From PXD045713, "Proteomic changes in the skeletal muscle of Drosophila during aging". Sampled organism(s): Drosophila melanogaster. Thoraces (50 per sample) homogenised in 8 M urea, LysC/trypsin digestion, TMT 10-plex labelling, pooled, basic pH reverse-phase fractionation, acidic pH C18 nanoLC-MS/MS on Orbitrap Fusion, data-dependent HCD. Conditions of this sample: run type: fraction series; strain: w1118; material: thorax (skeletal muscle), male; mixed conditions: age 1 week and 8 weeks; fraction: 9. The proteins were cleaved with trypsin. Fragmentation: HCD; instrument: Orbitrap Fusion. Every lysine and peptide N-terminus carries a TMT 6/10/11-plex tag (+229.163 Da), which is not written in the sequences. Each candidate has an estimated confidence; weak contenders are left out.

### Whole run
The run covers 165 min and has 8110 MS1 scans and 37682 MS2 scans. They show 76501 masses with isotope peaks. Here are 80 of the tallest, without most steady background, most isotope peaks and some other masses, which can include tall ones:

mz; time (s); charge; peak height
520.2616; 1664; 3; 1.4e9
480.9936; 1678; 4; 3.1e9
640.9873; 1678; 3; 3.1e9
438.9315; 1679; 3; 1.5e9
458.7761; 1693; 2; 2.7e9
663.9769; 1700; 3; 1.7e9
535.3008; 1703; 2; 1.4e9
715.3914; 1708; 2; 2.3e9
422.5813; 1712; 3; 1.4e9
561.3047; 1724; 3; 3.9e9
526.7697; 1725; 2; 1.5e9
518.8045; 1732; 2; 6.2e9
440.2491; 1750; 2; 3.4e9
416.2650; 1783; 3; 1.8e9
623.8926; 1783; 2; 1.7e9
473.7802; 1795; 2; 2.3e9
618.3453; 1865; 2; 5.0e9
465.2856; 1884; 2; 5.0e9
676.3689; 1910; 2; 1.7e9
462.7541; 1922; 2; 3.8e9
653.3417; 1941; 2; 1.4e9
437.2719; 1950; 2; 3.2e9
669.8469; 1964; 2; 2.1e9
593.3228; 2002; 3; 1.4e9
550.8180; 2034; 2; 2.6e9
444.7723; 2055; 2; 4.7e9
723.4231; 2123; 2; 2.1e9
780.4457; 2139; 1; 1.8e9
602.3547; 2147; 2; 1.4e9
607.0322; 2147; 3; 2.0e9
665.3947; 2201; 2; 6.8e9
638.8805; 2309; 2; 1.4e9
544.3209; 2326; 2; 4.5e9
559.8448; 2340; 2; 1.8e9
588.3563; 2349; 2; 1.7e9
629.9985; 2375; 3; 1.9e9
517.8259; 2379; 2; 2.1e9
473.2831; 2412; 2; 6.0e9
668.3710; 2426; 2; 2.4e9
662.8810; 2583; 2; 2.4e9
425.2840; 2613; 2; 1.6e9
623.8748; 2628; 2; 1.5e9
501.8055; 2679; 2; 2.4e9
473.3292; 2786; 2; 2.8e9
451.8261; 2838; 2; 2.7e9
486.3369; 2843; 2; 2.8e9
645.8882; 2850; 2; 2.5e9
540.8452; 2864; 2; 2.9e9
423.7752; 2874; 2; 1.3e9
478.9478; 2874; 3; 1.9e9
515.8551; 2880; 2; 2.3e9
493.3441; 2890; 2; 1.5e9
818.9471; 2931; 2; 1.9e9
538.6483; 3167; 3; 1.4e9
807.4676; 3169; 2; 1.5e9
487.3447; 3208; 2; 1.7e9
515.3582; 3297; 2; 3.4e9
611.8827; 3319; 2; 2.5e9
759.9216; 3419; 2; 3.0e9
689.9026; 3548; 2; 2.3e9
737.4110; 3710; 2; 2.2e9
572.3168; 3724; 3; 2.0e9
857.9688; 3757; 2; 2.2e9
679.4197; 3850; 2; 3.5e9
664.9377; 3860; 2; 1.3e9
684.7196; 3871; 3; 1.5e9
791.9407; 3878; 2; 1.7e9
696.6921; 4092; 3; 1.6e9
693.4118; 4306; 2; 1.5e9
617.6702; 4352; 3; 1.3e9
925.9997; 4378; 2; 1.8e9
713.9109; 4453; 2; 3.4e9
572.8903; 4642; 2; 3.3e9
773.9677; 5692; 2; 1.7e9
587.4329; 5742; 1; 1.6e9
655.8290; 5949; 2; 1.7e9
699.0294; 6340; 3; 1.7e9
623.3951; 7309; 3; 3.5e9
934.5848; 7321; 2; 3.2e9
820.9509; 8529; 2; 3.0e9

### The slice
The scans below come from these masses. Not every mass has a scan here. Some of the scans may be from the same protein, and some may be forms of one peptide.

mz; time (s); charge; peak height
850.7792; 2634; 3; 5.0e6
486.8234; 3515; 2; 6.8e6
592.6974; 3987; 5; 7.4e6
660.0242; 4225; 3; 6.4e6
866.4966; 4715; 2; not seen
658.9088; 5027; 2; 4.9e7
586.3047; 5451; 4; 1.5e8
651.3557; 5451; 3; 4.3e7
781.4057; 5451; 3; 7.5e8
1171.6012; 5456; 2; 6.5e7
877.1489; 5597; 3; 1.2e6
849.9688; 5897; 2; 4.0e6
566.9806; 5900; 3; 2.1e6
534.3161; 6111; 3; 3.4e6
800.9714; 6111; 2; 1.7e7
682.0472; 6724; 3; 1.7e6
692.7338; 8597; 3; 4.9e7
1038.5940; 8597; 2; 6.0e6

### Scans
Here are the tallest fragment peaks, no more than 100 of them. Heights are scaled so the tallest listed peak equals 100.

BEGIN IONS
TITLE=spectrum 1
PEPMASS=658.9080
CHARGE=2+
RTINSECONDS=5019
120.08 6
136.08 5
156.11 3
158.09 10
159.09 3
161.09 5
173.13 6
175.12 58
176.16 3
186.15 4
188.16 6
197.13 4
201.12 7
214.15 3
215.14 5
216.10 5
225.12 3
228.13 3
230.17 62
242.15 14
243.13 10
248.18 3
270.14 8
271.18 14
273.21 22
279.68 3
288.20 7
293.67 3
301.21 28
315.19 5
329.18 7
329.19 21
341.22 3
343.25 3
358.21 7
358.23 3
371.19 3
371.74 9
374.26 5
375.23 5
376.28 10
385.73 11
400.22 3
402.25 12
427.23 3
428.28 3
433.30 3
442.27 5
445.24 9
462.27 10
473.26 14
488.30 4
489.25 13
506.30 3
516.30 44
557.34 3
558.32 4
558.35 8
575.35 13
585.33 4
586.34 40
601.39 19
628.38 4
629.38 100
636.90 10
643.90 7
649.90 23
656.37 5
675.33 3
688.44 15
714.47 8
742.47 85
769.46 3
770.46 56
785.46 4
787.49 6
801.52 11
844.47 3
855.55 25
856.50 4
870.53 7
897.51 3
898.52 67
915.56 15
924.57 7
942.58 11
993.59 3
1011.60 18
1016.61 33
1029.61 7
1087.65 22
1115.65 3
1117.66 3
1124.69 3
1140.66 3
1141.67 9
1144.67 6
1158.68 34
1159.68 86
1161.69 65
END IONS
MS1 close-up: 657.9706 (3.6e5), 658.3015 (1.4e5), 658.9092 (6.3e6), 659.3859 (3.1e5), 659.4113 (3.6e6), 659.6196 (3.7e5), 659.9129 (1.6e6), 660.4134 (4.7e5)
Proposed sequence: ATNLIISSLR
Confidence: 99%
Annotation: 158.09 is y1-NH3, 173.13 is internal IS-CO, 175.12 is y1, 201.12 is internal IS, 216.10 is internal TN, 228.13 is internal NL, 230.17 is tag ion, 271.18 is y2-NH3, 273.21 is a1, 288.20 is y2, 301.21 is b1, 329.18 is internal TNL, 341.22 is internal NLI, 358.21 is y3-NH3, 374.26 is a2, 375.23 is y3, 402.25 is b2, 442.27 is internal TNLI, 445.24 is y4-NH3, 462.27 is y4, 488.30 is a3, 516.30 is b3, 557.34 is y5-H2O, 558.32 is y5-NH3, 575.35 is y5, 601.39 is a4, 629.38 is b4, 649.90 is p-H2O 2+, 688.44 is y6, 714.47 is a5, 742.47 is b5, 801.52 is y7, 855.55 is b6, 915.56 is y8, 924.57 is b7-H2O, 942.58 is b7, 1011.60 is b8-H2O, 1016.61 is y9, 1029.61 is b8, 1124.69 is b9-H2O

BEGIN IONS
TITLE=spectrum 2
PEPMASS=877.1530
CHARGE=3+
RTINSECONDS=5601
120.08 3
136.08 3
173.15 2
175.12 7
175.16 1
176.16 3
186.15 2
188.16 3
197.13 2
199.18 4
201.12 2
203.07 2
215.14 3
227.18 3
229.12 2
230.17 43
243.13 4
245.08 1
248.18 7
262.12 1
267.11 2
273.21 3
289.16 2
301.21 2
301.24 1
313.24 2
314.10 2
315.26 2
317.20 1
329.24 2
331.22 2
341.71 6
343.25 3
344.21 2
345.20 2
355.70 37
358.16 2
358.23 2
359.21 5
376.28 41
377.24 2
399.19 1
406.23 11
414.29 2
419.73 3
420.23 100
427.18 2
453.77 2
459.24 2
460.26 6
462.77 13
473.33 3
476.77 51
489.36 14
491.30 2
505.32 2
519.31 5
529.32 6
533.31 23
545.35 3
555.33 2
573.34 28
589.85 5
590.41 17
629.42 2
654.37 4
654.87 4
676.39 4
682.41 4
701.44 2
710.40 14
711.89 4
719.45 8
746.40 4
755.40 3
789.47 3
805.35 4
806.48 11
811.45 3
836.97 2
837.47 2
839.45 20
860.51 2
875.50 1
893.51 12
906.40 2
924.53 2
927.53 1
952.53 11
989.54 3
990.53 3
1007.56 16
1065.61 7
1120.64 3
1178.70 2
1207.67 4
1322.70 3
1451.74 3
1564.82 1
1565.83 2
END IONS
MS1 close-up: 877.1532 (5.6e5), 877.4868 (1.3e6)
Proposed sequence: ETLHEILIEDSINSSETLK
Confidence: 99%
Annotation: 197.13 is internal TL-H2O, 199.18 is internal IL-CO, 201.12 is internal SI, 203.07 is internal DS, 215.14 is internal TL, 227.18 is internal IL, 230.17 is tag ion, 243.13 is internal EI, 245.08 is internal ED, 267.11 is internal HE, 331.22 is a1, 355.70 is b4 2+, 358.16 is internal IED, 359.21 is b1, 376.28 is y1, 420.23 is b5 2+, 460.26 is b2, 476.77 is b6 2+, 489.36 is y2, 533.31 is b7 2+, 545.35 is a3, 555.33 is b3-H2O, 573.34 is b3, 589.85 is b8 2+, 590.41 is y3, 654.37 is b9 2+, 654.87 is b9 2+ M+1, 682.41 is a4, 701.44 is y4-H2O, 710.40 is b4, 711.89 is b10 2+, 719.45 is y4, 746.40 is b11-H2O 2+, 755.40 is b11 2+, 806.48 is y5, 811.45 is a5, 839.45 is b5, 875.50 is y6-H2O, 893.51 is y6, 924.53 is a6, 952.53 is b6, 989.54 is y7-H2O, 990.53 is y7-NH3, 1007.56 is y7, 1065.61 is b7, 1120.64 is y8, 1178.70 is b8, 1207.67 is y9, 1322.70 is y10, 1451.74 is y11, 1564.82 is y12, 1565.83 is y12 M+1

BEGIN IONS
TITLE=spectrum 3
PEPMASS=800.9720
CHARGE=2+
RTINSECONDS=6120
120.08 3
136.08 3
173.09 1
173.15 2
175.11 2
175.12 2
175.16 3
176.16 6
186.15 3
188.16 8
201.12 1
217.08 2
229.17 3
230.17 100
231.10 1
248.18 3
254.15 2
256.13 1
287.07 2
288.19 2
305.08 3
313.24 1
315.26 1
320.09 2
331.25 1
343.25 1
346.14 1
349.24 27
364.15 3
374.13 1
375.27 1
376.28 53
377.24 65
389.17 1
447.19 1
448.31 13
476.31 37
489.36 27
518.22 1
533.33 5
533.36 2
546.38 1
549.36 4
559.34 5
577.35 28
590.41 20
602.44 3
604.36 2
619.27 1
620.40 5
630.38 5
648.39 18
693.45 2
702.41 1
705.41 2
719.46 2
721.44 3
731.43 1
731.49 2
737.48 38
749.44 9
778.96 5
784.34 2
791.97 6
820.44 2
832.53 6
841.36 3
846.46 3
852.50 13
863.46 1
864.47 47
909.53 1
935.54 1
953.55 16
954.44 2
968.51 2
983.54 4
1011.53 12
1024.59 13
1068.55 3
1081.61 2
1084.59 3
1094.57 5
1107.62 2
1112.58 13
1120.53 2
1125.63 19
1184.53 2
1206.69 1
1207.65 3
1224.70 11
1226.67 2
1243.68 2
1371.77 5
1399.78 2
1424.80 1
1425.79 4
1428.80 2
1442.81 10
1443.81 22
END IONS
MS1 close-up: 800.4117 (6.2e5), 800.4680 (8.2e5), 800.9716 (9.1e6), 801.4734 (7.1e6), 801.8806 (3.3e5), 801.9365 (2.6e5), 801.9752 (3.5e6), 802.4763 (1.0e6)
Proposed sequence: FVTATDFTLK
Confidence: 99%
Annotation: 120.08 is imm(F), 173.09 is internal TA, 201.12 is internal VT, 217.08 is internal TD, 230.17 is tag ion, 346.14 is internal TDF-H2O, 349.24 is a1, 364.15 is internal TDF, 376.28 is y1, 377.24 is b1, 389.17 is internal TATD, 448.31 is a2, 476.31 is b2, 489.36 is y2, 549.36 is a3, 559.34 is b3-H2O, 577.35 is b3, 590.41 is y3, 620.40 is a4, 630.38 is b4-H2O, 648.39 is b4, 719.46 is y4-H2O, 721.44 is a5, 731.43 is b5-H2O, 737.48 is y4, 749.44 is b5, 791.97 is p-H2O 2+, 846.46 is b6-H2O, 852.50 is y5, 864.47 is b6, 935.54 is y6-H2O, 953.55 is y6, 983.54 is a7, 1011.53 is b7, 1024.59 is y7, 1084.59 is a8, 1094.57 is b8-H2O, 1107.62 is y8-H2O, 1112.58 is b8, 1125.63 is y8, 1206.69 is y9-H2O, 1207.65 is b9-H2O, 1224.70 is y9

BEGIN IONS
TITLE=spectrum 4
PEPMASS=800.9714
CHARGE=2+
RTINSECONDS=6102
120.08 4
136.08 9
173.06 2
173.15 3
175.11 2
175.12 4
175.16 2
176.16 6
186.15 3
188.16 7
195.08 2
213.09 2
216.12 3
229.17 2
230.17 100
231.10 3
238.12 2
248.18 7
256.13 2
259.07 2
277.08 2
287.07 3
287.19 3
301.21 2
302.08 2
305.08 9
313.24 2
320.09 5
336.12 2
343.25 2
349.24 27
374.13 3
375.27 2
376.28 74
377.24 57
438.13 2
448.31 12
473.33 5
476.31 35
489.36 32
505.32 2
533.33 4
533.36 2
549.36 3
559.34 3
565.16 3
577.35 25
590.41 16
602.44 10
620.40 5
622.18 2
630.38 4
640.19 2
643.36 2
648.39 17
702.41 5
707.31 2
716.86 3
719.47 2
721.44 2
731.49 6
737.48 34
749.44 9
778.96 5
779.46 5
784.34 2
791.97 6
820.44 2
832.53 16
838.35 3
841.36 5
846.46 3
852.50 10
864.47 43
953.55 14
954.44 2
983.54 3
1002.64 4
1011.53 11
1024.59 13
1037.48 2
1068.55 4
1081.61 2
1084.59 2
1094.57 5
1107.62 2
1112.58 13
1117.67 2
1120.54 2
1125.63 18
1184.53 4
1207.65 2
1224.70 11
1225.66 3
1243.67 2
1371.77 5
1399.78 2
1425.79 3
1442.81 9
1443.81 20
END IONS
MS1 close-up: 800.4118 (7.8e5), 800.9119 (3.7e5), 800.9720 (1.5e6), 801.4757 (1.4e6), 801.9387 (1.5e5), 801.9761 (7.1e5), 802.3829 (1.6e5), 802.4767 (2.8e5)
The same precursor as scan 3 and at about the same time. Shared peaks include scan 3's y2, y3, y4, y5, y6, y7, y8 and y9.
Proposed sequence: FVTATDFTLK
Confidence: 99%
Annotation: 120.08 is imm(F), 230.17 is tag ion, 349.24 is a1, 376.28 is y1, 377.24 is b1, 448.31 is a2, 476.31 is b2, 489.36 is y2, 549.36 is a3, 559.34 is b3-H2O, 577.35 is b3, 590.41 is y3, 620.40 is a4, 630.38 is b4-H2O, 648.39 is b4, 719.47 is y4-H2O, 721.44 is a5, 737.48 is y4, 749.44 is b5, 791.97 is p-H2O 2+, 846.46 is b6-H2O, 852.50 is y5, 864.47 is b6, 953.55 is y6, 983.54 is a7, 1011.53 is b7, 1024.59 is y7, 1084.59 is a8, 1094.57 is b8-H2O, 1107.62 is y8-H2O, 1112.58 is b8, 1125.63 is y8, 1207.65 is b9-H2O, 1224.70 is y9, 1225.66 is b9

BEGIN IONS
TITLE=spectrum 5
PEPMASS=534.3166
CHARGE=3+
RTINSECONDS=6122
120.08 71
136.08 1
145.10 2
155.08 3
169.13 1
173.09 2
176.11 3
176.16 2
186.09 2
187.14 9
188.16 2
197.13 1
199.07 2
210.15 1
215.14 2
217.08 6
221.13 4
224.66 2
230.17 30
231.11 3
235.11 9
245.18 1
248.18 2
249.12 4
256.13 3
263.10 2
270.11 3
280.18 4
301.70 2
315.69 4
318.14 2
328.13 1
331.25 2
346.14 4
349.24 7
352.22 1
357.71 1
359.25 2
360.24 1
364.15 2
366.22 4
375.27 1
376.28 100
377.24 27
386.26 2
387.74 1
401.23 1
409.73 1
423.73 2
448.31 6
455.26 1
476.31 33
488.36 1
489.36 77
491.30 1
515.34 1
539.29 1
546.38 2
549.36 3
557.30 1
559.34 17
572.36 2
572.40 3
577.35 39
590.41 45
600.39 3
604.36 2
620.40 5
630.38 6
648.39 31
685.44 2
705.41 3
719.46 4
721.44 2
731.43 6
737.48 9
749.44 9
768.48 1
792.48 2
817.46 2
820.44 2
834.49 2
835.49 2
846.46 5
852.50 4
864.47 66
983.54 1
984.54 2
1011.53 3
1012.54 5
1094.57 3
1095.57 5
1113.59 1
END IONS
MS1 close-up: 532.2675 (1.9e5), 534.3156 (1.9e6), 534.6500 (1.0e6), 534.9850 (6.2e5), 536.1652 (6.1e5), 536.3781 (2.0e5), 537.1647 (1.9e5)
Same neutral mass as scan 4, in a different charge state and at about the same time. Recurring here: scan 4's b5, b6, b7, y1, y2, y3, y4 and y5.
Proposed sequence: FVTATDFTLK
Confidence: 99%
Annotation: 120.08 is imm(F), 145.10 is internal TA-CO, 155.08 is internal TA-H2O, 173.09 is internal TA, 187.14 is internal TL-CO, 197.13 is internal TL-H2O, 199.07 is internal TD-H2O, 215.14 is internal TL, 217.08 is internal TD, 221.13 is internal FT-CO, 230.17 is tag ion, 231.11 is internal FT-H2O, 235.11 is internal DF-CO, 245.18 is y2 2+, 249.12 is internal FT, 263.10 is internal DF, 346.14 is internal TDF-H2O, 349.24 is a1, 359.25 is y1-NH3, 360.24 is y4-H2O 2+, 364.15 is internal TDF, 376.28 is y1, 377.24 is b1, 448.31 is a2, 476.31 is b2, 489.36 is y2, 549.36 is a3, 559.34 is b3-H2O, 572.40 is y3-H2O, 577.35 is b3, 590.41 is y3, 620.40 is a4, 630.38 is b4-H2O, 648.39 is b4, 719.46 is y4-H2O, 721.44 is a5, 731.43 is b5-H2O, 737.48 is y4, 749.44 is b5, 834.49 is y5-H2O, 846.46 is b6-H2O, 852.50 is y5, 864.47 is b6, 983.54 is a7, 1011.53 is b7, 1094.57 is b8-H2O

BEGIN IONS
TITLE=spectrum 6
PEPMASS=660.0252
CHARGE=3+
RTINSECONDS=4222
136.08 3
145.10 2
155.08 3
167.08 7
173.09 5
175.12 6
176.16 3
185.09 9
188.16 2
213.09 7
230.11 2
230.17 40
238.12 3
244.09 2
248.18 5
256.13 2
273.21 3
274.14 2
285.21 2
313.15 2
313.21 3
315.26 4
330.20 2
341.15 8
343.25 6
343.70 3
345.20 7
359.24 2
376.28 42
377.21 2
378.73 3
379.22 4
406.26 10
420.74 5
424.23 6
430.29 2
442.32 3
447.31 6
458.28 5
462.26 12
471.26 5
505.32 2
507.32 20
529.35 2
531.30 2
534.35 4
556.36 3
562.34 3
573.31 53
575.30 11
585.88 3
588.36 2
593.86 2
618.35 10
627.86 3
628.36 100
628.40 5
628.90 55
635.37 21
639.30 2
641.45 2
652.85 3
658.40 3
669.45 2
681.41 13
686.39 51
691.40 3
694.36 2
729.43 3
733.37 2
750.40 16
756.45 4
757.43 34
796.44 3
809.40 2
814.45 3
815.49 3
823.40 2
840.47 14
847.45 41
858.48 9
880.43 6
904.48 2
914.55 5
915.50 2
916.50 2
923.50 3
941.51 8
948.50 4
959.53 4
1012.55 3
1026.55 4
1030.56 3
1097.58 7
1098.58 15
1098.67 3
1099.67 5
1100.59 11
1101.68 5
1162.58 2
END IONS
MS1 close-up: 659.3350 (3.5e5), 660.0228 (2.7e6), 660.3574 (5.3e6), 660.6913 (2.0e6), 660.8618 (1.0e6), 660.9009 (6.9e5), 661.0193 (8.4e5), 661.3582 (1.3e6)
Proposed sequence: DIDLATTATPDQMK
Confidence: 99%
Annotation: 145.10 is internal AT-CO, 155.08 is internal AT-H2O, 173.09 is internal AT, 185.09 is internal PD-CO, 213.09 is internal PD, 230.17 is tag ion, 244.09 is internal DQ, 256.13 is internal ATT-H2O, 274.14 is internal ATT, 341.15 is internal PDQ, 345.20 is b1, 376.28 is y1, 424.23 is y5 2+, 430.29 is a2, 458.28 is b2, 507.32 is y2, 573.31 is b3, 618.35 is y3-NH3, 635.37 is y3, 658.40 is a4, 686.39 is b4, 729.43 is a5, 733.37 is y4-NH3, 750.40 is y4, 757.43 is b5, 840.47 is b6-H2O, 847.45 is y5, 858.48 is b6, 941.51 is b7-H2O, 948.50 is y6, 959.53 is b7, 1012.55 is b8-H2O, 1030.56 is b8

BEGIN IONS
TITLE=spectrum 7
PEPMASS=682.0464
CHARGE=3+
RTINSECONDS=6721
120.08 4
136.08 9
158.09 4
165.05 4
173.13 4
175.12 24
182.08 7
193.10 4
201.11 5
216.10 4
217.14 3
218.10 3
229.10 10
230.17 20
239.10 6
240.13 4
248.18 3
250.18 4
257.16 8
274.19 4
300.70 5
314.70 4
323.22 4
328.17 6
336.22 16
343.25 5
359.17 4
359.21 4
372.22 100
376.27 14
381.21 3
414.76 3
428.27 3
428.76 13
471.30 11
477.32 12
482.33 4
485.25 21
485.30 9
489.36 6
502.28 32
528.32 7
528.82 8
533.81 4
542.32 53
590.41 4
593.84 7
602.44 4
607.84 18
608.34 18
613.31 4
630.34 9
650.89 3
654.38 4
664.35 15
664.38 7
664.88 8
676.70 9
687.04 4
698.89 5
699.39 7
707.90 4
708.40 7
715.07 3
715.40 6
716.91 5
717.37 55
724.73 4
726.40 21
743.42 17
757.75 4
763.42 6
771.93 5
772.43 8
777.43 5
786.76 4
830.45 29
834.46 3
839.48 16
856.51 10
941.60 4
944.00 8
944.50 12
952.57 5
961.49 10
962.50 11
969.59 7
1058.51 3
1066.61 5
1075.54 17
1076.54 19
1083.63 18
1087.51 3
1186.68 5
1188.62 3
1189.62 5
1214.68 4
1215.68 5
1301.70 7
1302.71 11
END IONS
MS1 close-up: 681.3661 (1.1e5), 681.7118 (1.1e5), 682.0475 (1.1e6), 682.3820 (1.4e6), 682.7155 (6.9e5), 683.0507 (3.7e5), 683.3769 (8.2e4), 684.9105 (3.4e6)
Proposed sequence: LREDLINMLSQPMVR
Confidence: 99%
Annotation: 158.09 is y1-NH3, 175.12 is y1, 201.11 is internal PM-CO, 216.10 is internal SQ, 229.10 is internal PM, 230.17 is tag ion, 250.18 is b2 2+, 257.16 is y2-NH3, 274.19 is y2, 314.70 is b3 2+, 328.17 is internal PMV, 343.25 is b1, 359.17 is internal INM, 372.22 is b4 2+, 428.76 is b5 2+, 482.33 is b2-NH3, 485.25 is y4-NH3, 485.30 is b6 2+, 502.28 is y4, 533.81 is b7-NH3 2+, 542.32 is b7 2+, 607.84 is b8 2+, 608.34 is b8 2+ M+1, 613.31 is y5-NH3, 630.34 is y5, 664.38 is b9 2+, 664.88 is b9 2+ M+1, 698.89 is b10-H2O 2+, 699.39 is b10-H2O 2+ M+1, 707.90 is b10 2+, 708.40 is b10 2+ M+1, 717.37 is y6, 726.40 is b4-NH3, 743.42 is b4, 771.93 is b11 2+, 772.43 is b11 2+ M+1, 830.45 is y7, 839.48 is b5-NH3, 856.51 is b5, 941.60 is a6, 952.57 is b6-NH3, 961.49 is y8, 962.50 is y8 M+1, 969.59 is b6, 1058.51 is y9-NH3, 1066.61 is b7-NH3, 1075.54 is y9, 1076.54 is y9 M+1, 1083.63 is b7, 1186.68 is a8, 1188.62 is y10, 1214.68 is b8, 1215.68 is b8 M+1, 1301.70 is y11

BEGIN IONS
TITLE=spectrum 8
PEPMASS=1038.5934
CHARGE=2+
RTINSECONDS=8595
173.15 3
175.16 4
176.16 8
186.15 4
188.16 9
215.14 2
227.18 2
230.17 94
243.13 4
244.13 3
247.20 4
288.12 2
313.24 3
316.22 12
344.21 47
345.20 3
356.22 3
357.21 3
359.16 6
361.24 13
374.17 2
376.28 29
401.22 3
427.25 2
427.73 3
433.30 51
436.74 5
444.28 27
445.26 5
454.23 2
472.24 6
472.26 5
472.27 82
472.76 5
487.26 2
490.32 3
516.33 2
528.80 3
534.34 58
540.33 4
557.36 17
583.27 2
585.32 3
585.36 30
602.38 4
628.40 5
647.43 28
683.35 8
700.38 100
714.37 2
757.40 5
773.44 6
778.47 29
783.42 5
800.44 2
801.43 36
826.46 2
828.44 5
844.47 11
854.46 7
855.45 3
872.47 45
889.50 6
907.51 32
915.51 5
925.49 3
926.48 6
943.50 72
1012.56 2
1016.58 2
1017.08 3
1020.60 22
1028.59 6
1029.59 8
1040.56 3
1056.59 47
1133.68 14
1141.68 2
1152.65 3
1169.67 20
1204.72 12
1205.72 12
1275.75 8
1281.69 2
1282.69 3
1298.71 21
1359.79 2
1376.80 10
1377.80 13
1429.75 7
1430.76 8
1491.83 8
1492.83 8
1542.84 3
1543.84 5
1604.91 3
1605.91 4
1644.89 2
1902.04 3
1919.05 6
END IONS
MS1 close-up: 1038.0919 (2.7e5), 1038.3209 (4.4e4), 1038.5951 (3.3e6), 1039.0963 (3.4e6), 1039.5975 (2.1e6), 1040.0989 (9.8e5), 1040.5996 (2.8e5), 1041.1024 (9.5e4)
Proposed sequence: NQIDTAALIEMLTGK
Confidence: 99%
Annotation: 215.14 is internal LT, 227.18 is internal LI, 230.17 is tag ion, 243.13 is internal IE, 244.13 is internal TAA, 288.12 is internal DTA, 316.22 is a1, 344.21 is b1, 356.22 is internal LIE, 357.21 is internal TAAL, 359.16 is internal DTAA, 374.17 is internal IEM, 376.28 is y1, 427.25 is internal ALIE, 433.30 is y2, 444.28 is a2, 472.27 is b2, 487.26 is internal LIEM, 516.33 is y3-H2O, 534.34 is y3, 557.36 is a3, 585.36 is b3, 647.43 is y4, 683.35 is b4-NH3, 700.38 is b4, 773.44 is a5, 778.47 is y5, 783.42 is b5-H2O, 801.43 is b5, 844.47 is a6, 854.46 is b6-H2O, 855.45 is b6-NH3, 872.47 is b6, 889.50 is y6-H2O, 907.51 is y6, 915.51 is a7, 925.49 is b7-H2O, 926.48 is b7-NH3, 943.50 is b7, 1020.60 is y7, 1028.59 is a8, 1029.59 is p-H2O 2+, 1056.59 is b8, 1133.68 is y8, 1141.68 is a9, 1152.65 is b9-NH3, 1169.67 is b9, 1204.72 is y9, 1205.72 is y9 M+1, 1275.75 is y10, 1281.69 is b10-NH3, 1282.69 is b10-NH3 M+1, 1298.71 is b10, 1376.80 is y11, 1377.80 is y11 M+1, 1429.75 is b11, 1430.76 is b11 M+1, 1491.83 is y12, 1492.83 is y12 M+1, 1542.84 is b12, 1604.91 is y13, 1605.91 is y13 M+1

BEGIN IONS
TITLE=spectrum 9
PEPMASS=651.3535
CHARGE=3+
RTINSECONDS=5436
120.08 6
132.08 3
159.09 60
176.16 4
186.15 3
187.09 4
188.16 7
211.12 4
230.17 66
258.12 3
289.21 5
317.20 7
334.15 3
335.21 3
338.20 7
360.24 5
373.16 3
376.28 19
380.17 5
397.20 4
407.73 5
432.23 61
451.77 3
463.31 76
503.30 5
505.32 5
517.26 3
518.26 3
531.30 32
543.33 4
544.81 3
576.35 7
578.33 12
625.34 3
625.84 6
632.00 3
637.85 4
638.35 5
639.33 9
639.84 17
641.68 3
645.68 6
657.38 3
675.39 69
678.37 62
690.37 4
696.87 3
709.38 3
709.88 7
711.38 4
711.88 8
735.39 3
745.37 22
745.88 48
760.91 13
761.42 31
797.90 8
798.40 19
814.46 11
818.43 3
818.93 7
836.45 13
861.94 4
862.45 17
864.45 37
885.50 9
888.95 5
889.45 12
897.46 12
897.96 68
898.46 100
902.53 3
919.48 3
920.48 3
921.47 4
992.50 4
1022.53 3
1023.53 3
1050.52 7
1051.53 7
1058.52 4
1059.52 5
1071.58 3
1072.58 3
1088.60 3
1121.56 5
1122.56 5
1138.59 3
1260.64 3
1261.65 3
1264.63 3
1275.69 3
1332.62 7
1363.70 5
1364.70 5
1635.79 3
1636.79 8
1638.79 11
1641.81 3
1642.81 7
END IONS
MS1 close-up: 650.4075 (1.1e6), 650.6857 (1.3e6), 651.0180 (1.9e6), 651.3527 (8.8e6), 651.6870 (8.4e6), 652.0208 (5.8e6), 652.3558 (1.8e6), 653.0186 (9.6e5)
Proposed sequence: SDVFWWARPDSK
Confidence: 99%
Annotation: 120.08 is imm(F), 159.09 is imm(W), 230.17 is tag ion, 258.12 is internal WA, 289.21 is a1, 317.20 is b1, 334.15 is internal FW, 338.20 is y4 2+, 373.16 is internal WW, 376.28 is y1, 407.73 is y5-NH3 2+, 432.23 is b2, 451.77 is y6 2+, 463.31 is y2, 503.30 is a3, 531.30 is b3, 544.81 is y7 2+, 578.33 is y3, 637.85 is y8 2+, 638.35 is y8 2+ M+1, 639.33 is b8 2+, 645.68 is p-NH3 3+, 657.38 is y4-H2O, 675.39 is y4, 678.37 is b4, 711.38 is y9 2+, 745.37 is b10 2+, 760.91 is y10 2+, 814.46 is y5-NH3, 818.43 is y11 2+, 836.45 is a5, 864.45 is b5, 885.50 is y6-NH3, 902.53 is y6, 1022.53 is a6, 1023.53 is a6 M+1, 1050.52 is b6, 1051.53 is b6 M+1, 1071.58 is y7-NH3, 1072.58 is y7-NH3 M+1, 1088.60 is y7, 1121.56 is b7, 1122.56 is b7 M+1, 1260.64 is b8-NH3, 1261.65 is b8-NH3 M+1

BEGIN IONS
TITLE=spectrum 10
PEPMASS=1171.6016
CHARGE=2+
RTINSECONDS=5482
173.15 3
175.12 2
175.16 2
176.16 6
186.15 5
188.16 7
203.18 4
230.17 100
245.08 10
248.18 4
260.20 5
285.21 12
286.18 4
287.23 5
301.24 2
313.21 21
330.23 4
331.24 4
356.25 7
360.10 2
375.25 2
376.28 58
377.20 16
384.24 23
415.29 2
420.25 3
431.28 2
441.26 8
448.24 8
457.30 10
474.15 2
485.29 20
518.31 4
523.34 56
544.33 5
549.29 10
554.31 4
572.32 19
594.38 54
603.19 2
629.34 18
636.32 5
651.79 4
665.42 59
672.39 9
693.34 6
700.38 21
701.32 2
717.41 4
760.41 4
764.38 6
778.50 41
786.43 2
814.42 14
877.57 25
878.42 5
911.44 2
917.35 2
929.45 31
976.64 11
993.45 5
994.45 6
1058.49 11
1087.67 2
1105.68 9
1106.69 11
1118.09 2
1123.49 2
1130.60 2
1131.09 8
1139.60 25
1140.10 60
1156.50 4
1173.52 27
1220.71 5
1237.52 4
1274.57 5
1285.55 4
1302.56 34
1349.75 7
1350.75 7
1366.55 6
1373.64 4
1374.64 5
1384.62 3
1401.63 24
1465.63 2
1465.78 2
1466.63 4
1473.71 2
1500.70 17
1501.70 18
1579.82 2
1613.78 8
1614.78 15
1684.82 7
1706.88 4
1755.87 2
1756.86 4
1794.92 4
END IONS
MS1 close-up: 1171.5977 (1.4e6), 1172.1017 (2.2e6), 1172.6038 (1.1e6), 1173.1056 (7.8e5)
Proposed sequence: M[Oxidation]ATSGANDEDEVVIAAFK
Confidence: 99%
Annotation: 230.17 is tag ion, 360.10 is internal DED, 376.28 is y1, 377.20 is b1, 384.24 is b2-CH4SO, 420.25 is a2, 448.24 is b2, 474.15 is internal NDED, 485.29 is b3-CH4SO, 523.34 is y2, 549.29 is b3, 572.32 is b4-CH4SO, 594.38 is y3, 629.34 is b5-CH4SO, 636.32 is b4, 665.42 is y4, 693.34 is b5, 700.38 is b6-CH4SO, 764.38 is b6, 778.50 is y5, 814.42 is b7-CH4SO, 877.57 is y6, 878.42 is b7, 929.45 is b8-CH4SO, 976.64 is y7, 993.45 is b8, 994.45 is b8 M+1, 1058.49 is b9-CH4SO, 1087.67 is y8-H2O, 1105.68 is y8, 1106.69 is y8 M+1, 1139.60 is p-CH4SO 2+, 1140.10 is p-CH4SO 2+ M+1, 1173.52 is b10-CH4SO, 1220.71 is y9, 1237.52 is b10, 1302.56 is b11-CH4SO, 1349.75 is y10, 1350.75 is y10 M+1, 1366.55 is b11, 1401.63 is b12-CH4SO, 1465.63 is b12, 1500.70 is b13-CH4SO, 1501.70 is b13-CH4SO M+1, 1613.78 is b14-CH4SO, 1614.78 is b14-CH4SO M+1, 1684.82 is b15-CH4SO, 1706.88 is y14, 1755.87 is b16-CH4SO

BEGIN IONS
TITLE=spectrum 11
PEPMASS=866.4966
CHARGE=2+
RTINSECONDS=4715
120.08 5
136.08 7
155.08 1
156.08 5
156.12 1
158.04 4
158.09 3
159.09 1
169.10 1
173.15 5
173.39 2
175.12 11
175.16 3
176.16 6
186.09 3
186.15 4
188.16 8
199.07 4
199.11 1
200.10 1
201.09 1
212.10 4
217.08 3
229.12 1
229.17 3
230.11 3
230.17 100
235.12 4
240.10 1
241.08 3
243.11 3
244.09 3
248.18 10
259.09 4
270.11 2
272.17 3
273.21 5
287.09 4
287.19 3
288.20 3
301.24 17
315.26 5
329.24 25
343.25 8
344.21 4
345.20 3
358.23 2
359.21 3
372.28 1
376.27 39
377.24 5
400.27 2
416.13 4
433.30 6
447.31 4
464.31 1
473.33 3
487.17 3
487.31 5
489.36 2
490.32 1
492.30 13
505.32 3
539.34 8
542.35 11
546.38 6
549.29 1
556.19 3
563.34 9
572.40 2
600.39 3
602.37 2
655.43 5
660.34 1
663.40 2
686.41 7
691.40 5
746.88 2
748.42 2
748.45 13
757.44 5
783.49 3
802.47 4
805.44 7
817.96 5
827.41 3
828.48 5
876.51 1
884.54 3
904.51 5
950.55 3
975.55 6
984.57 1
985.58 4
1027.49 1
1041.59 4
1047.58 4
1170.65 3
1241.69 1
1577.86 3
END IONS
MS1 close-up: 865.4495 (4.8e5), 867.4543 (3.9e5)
Proposed sequence: VYAQGGVAAFYK
Confidence: 99%
Annotation: 120.08 is imm(F), 136.08 is imm(Y), 230.17 is tag ion, 243.11 is internal QGG, 301.24 is a1, 329.24 is b1, 376.27 is y1, 464.31 is a2, 492.30 is b2, 539.34 is y2, 563.34 is b3, 663.40 is a4, 686.41 is y3, 691.40 is b4, 748.42 is b5, 757.44 is y4, 805.44 is b6, 828.48 is y5, 876.51 is a7, 904.51 is b7, 975.55 is b8, 984.57 is y7, 1041.59 is y8

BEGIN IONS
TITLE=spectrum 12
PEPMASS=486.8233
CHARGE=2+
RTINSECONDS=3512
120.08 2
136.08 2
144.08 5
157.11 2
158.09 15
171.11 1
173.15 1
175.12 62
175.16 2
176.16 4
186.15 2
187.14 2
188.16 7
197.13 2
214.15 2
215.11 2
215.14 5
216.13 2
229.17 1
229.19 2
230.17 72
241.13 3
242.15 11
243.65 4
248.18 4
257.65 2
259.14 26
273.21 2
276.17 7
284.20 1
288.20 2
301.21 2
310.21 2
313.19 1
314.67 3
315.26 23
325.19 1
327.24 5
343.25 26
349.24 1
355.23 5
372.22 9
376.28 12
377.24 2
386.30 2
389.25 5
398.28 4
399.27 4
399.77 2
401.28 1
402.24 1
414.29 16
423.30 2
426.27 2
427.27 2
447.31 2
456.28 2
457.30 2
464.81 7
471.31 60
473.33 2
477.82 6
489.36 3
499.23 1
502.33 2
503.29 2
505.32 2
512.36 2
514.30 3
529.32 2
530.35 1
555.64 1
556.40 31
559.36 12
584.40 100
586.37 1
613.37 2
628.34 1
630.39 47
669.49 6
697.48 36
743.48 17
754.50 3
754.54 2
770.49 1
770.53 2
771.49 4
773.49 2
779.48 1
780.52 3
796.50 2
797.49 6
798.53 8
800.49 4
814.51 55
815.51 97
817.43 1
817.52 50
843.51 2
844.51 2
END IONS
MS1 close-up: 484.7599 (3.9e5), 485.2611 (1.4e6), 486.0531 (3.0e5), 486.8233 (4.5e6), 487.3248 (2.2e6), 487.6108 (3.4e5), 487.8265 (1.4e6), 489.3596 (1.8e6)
Proposed sequence: IAGIITR
Confidence: 50%
Close rivals: LAGLLTR (prob. 50%)
The I/L forms fit the peaks equally well.
Annotation, assuming the first: 157.11 is y1-H2O, 158.09 is y1-NH3, 171.11 is internal GI, 175.12 is y1, 187.14 is internal IT-CO, 197.13 is internal IT-H2O, 215.14 is internal IT, 230.17 is tag ion, 242.15 is internal AGI, 259.14 is y2-NH3, 276.17 is y2, 284.20 is internal GII, 315.26 is a1, 343.25 is b1, 355.23 is internal AGII, 372.22 is y3-NH3, 386.30 is a2, 389.25 is y3, 414.29 is b2, 471.31 is b3, 477.82 is p-H2O 2+, 502.33 is y4, 556.40 is a4, 559.36 is y5, 584.40 is b4, 613.37 is y6-NH3, 630.39 is y6, 669.49 is a5, 697.48 is b5, 770.53 is a6, 780.52 is b6-H2O, 798.53 is b6

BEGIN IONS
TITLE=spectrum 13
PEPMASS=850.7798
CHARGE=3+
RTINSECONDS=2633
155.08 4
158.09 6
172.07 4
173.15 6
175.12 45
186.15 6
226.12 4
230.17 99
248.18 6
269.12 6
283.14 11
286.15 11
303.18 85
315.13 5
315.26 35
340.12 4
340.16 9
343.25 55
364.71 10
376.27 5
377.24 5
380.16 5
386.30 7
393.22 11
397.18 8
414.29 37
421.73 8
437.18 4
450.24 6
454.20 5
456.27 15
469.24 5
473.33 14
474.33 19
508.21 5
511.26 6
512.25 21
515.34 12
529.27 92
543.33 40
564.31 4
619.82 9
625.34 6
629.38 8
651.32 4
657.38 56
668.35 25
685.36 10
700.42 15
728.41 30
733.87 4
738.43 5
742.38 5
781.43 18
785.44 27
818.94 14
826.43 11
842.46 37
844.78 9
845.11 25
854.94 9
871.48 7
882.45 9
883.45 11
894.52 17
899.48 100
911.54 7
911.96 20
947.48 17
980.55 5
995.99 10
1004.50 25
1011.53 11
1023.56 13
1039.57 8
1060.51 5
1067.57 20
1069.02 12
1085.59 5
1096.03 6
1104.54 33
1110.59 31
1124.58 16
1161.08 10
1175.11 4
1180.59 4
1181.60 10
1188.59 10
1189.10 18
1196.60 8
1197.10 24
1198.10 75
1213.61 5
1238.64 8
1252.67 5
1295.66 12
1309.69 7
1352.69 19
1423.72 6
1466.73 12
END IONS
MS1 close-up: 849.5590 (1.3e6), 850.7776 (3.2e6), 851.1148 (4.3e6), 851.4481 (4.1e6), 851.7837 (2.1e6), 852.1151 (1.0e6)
Proposed sequence: LAENAGGGPANGGQSELLRPEQR
Confidence: 99%
Annotation: 155.08 is internal GP, 158.09 is y1-NH3, 172.07 is internal NG, 175.12 is y1, 226.12 is internal GPA, 230.17 is tag ion, 269.12 is internal GGGP, 283.14 is internal PAN, 286.15 is y2-NH3, 303.18 is y2, 315.13 is internal AEN, 315.26 is a1, 340.16 is internal GPAN, 343.25 is b1, 386.30 is a2, 397.18 is internal PANGG, 414.29 is b2, 456.27 is y7 2+, 511.26 is y4-H2O, 512.25 is y4-NH3, 515.34 is a3, 529.27 is y4, 543.33 is b3, 564.31 is y9 2+, 629.38 is a4, 657.38 is b4, 668.35 is y5-NH3, 700.42 is a5, 728.41 is b5, 733.87 is y13-NH3 2+, 742.38 is y13 2+, 781.43 is y6-NH3, 785.44 is b6, 826.43 is y15 2+, 842.46 is b7, 844.78 is p-H2O 3+, 845.11 is p-NH3 3+, 854.94 is y16 2+, 871.48 is a8, 882.45 is b8-NH3, 883.45 is y17 2+, 894.52 is y7-NH3, 899.48 is b8, 911.54 is y7, 911.96 is y18 2+, 947.48 is y19 2+, 995.99 is y20-NH3 2+, 1004.50 is y20 2+, 1011.53 is b19 2+, 1023.56 is y8-NH3, 1039.57 is a10, 1060.51 is y21-NH3 2+, 1067.57 is b10, 1069.02 is y21 2+, 1096.03 is y22-NH3 2+, 1104.54 is y22 2+, 1110.59 is y9-NH3, 1124.58 is b21 2+, 1181.60 is b11, 1238.64 is b12, 1295.66 is b13, 1352.69 is y12-NH3, 1423.72 is b14, 1466.73 is y13-NH3

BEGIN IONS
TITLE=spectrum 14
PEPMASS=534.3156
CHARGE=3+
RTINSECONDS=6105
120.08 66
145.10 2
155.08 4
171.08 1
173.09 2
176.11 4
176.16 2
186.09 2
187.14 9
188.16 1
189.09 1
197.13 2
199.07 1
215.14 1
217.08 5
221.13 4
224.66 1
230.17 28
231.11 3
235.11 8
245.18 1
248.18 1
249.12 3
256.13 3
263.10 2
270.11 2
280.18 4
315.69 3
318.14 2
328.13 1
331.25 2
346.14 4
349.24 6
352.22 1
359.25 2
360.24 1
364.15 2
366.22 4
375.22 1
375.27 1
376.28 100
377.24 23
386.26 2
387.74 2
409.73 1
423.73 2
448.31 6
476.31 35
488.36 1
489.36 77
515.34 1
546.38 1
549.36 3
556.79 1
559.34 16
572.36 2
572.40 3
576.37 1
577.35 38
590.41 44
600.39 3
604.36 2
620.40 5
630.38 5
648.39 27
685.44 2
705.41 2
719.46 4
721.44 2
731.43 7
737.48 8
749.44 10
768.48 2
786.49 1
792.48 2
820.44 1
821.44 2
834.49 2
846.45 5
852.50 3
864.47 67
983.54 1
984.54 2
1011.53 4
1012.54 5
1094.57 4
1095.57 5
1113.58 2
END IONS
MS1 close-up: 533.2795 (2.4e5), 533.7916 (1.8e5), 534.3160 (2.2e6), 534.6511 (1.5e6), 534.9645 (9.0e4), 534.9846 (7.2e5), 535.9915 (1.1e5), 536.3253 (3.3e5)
Same precursor as scan 5 and at about the same time. The peaks in common include that scan's b6, b7, y1, y2, y2 2+, y3, y4 and y5.
Proposed sequence: FVTATDFTLK
Confidence: 99%
Annotation: 120.08 is imm(F), 145.10 is internal TA-CO, 155.08 is internal TA-H2O, 173.09 is internal TA, 187.14 is internal TL-CO, 189.09 is internal TD-CO, 197.13 is internal TL-H2O, 199.07 is internal TD-H2O, 215.14 is internal TL, 217.08 is internal TD, 221.13 is internal FT-CO, 230.17 is tag ion, 231.11 is internal FT-H2O, 235.11 is internal DF-CO, 245.18 is y2 2+, 249.12 is internal FT, 263.10 is internal DF, 346.14 is internal TDF-H2O, 349.24 is a1, 359.25 is y1-NH3, 360.24 is y4-H2O 2+, 364.15 is internal TDF, 376.28 is y1, 377.24 is b1, 448.31 is a2, 476.31 is b2, 489.36 is y2, 549.36 is a3, 559.34 is b3-H2O, 572.40 is y3-H2O, 577.35 is b3, 590.41 is y3, 620.40 is a4, 630.38 is b4-H2O, 648.39 is b4, 719.46 is y4-H2O, 721.44 is a5, 731.43 is b5-H2O, 737.48 is y4, 749.44 is b5, 834.49 is y5-H2O, 846.45 is b6-H2O, 852.50 is y5, 864.47 is b6, 983.54 is a7, 1011.53 is b7, 1012.54 is b7 M+1, 1094.57 is b8-H2O, 1095.57 is b8-H2O M+1

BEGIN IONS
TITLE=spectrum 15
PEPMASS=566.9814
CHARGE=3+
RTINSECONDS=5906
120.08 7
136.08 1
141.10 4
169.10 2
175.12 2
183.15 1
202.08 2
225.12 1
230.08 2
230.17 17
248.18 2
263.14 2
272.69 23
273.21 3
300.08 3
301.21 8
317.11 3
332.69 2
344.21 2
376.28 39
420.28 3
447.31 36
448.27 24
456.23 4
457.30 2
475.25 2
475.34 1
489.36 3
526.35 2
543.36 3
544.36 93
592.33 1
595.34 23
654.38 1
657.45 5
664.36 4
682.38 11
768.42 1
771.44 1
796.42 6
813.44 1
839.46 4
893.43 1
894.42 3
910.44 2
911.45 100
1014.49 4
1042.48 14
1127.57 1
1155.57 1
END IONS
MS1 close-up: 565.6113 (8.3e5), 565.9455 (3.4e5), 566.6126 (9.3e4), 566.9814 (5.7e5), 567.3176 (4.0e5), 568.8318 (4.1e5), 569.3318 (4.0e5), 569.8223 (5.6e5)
Proposed sequence: AFFSNDMLPAK
Confidence: 99%
Annotation: 120.08 is imm(F), 141.10 is internal PA-CO, 169.10 is internal PA, 202.08 is internal SN, 230.08 is internal ND, 230.17 is tag ion, 272.69 is y3 2+, 273.21 is a1, 301.21 is b1, 317.11 is internal SND, 376.28 is y1, 420.28 is a2, 447.31 is y2, 448.27 is b2, 526.35 is y3-H2O, 544.36 is y3, 595.34 is b3, 654.38 is a4, 657.45 is y4, 664.36 is b4-H2O, 682.38 is b4, 768.42 is a5, 796.42 is b5, 893.43 is b6-H2O, 894.42 is b6-NH3, 911.45 is b6, 1014.49 is a7, 1042.48 is b7, 1127.57 is a8, 1155.57 is b8

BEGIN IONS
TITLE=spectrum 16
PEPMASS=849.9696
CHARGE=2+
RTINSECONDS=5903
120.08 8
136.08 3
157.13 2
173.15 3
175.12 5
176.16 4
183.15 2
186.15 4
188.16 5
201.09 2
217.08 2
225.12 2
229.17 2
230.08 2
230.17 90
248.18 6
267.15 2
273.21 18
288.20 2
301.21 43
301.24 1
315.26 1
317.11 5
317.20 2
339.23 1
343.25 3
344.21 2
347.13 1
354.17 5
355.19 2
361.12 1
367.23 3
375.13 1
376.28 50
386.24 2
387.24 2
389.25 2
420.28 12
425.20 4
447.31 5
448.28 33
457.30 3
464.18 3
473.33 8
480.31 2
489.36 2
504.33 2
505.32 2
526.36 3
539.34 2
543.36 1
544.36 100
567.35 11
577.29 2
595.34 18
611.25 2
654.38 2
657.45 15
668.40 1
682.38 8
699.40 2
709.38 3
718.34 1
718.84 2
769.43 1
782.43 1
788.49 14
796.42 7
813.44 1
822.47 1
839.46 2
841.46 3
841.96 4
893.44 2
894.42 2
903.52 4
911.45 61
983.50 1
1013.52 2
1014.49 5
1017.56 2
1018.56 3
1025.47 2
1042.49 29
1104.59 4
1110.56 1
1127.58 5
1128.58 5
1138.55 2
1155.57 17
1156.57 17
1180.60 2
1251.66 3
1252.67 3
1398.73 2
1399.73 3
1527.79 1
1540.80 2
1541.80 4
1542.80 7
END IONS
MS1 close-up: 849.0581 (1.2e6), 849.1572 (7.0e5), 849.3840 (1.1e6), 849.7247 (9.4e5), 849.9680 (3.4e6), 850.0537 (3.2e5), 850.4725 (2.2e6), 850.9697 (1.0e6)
The same neutral mass as scan 15, at another charge and at about the same time. The peaks in common include scan 15's b5, b6, b7, b8, y1, y2, y3 and y4.
Proposed sequence: AFFSNDMLPAK
Confidence: 99%
Annotation: 120.08 is imm(F), 230.08 is internal ND, 230.17 is tag ion, 273.21 is a1, 301.21 is b1, 317.11 is internal SND, 361.12 is internal NDM, 376.28 is y1, 386.24 is y5-NH3 2+, 420.28 is a2, 447.31 is y2, 448.28 is b2, 464.18 is internal FSND, 526.36 is y3-H2O, 544.36 is y3, 567.35 is a3, 595.34 is b3, 654.38 is a4, 657.45 is y4, 682.38 is b4, 788.49 is y5, 796.42 is b5, 841.46 is p-NH3 2+, 841.96 is p-NH3 2+ M+1, 893.44 is b6-H2O, 894.42 is b6-NH3, 903.52 is y6, 911.45 is b6, 1014.49 is a7, 1017.56 is y7, 1018.56 is y7 M+1, 1042.49 is b7, 1104.59 is y8, 1127.58 is a8, 1128.58 is a8 M+1, 1138.55 is b8-NH3, 1155.57 is b8, 1156.57 is b8 M+1, 1251.66 is y9, 1252.67 is y9 M+1, 1398.73 is y10

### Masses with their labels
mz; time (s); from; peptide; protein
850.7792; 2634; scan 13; LAENAGGGPANGGQSELLRPEQR; Rim2
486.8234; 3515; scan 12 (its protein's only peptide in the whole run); IAGIITR (I or L uncertain); ClC-b (rests on one peptide)
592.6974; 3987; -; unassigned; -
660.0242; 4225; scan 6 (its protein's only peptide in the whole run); DIDLATTATPDQMK; GM13341p (Q9VNH2) (rests on one peptide)
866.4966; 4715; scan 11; VYAQGGVAAFYK; Rim2
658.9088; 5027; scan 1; ATNLIISSLR; CPT2
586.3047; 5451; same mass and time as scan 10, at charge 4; M[Oxidation]ATSGANDEDEVVIAAFK; Mlc2
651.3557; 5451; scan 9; SDVFWWARPDSK; Sams
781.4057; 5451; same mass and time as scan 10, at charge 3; M[Oxidation]ATSGANDEDEVVIAAFK; Mlc2
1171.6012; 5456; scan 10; M[Oxidation]ATSGANDEDEVVIAAFK; Mlc2
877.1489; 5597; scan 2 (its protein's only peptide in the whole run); ETLHEILIEDSINSSETLK; Fak (rests on one peptide)
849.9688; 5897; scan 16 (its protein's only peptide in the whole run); AFFSNDMLPAK; LP03183p (D9PTS0) (rests on one peptide)
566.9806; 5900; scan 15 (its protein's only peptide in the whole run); AFFSNDMLPAK; LP03183p (D9PTS0) (rests on one peptide)
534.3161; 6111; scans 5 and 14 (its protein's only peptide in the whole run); FVTATDFTLK; Spn77Ba (rests on one peptide)
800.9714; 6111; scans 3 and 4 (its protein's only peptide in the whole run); FVTATDFTLK; Spn77Ba (rests on one peptide)
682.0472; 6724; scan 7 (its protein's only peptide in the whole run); LREDLINMLSQPMVR; Sgt (rests on one peptide)
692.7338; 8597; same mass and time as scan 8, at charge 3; NQIDTAALIEMLTGK; Mlc2
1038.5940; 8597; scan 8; NQIDTAALIEMLTGK; Mlc2

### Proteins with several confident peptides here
- Scans 8 and 10: 2 peptides of Myosin regulatory light chain 2 (Mlc2, P18432). These scans cover residues 140-157 and 199-213 of its 222 residues.
- Scans 11 and 13: 2 peptides of Mitochondrial carrier protein Rim2 (Rim2, Q9VQ37). These scans cover residues 48-70 and 214-225 of its 365 residues.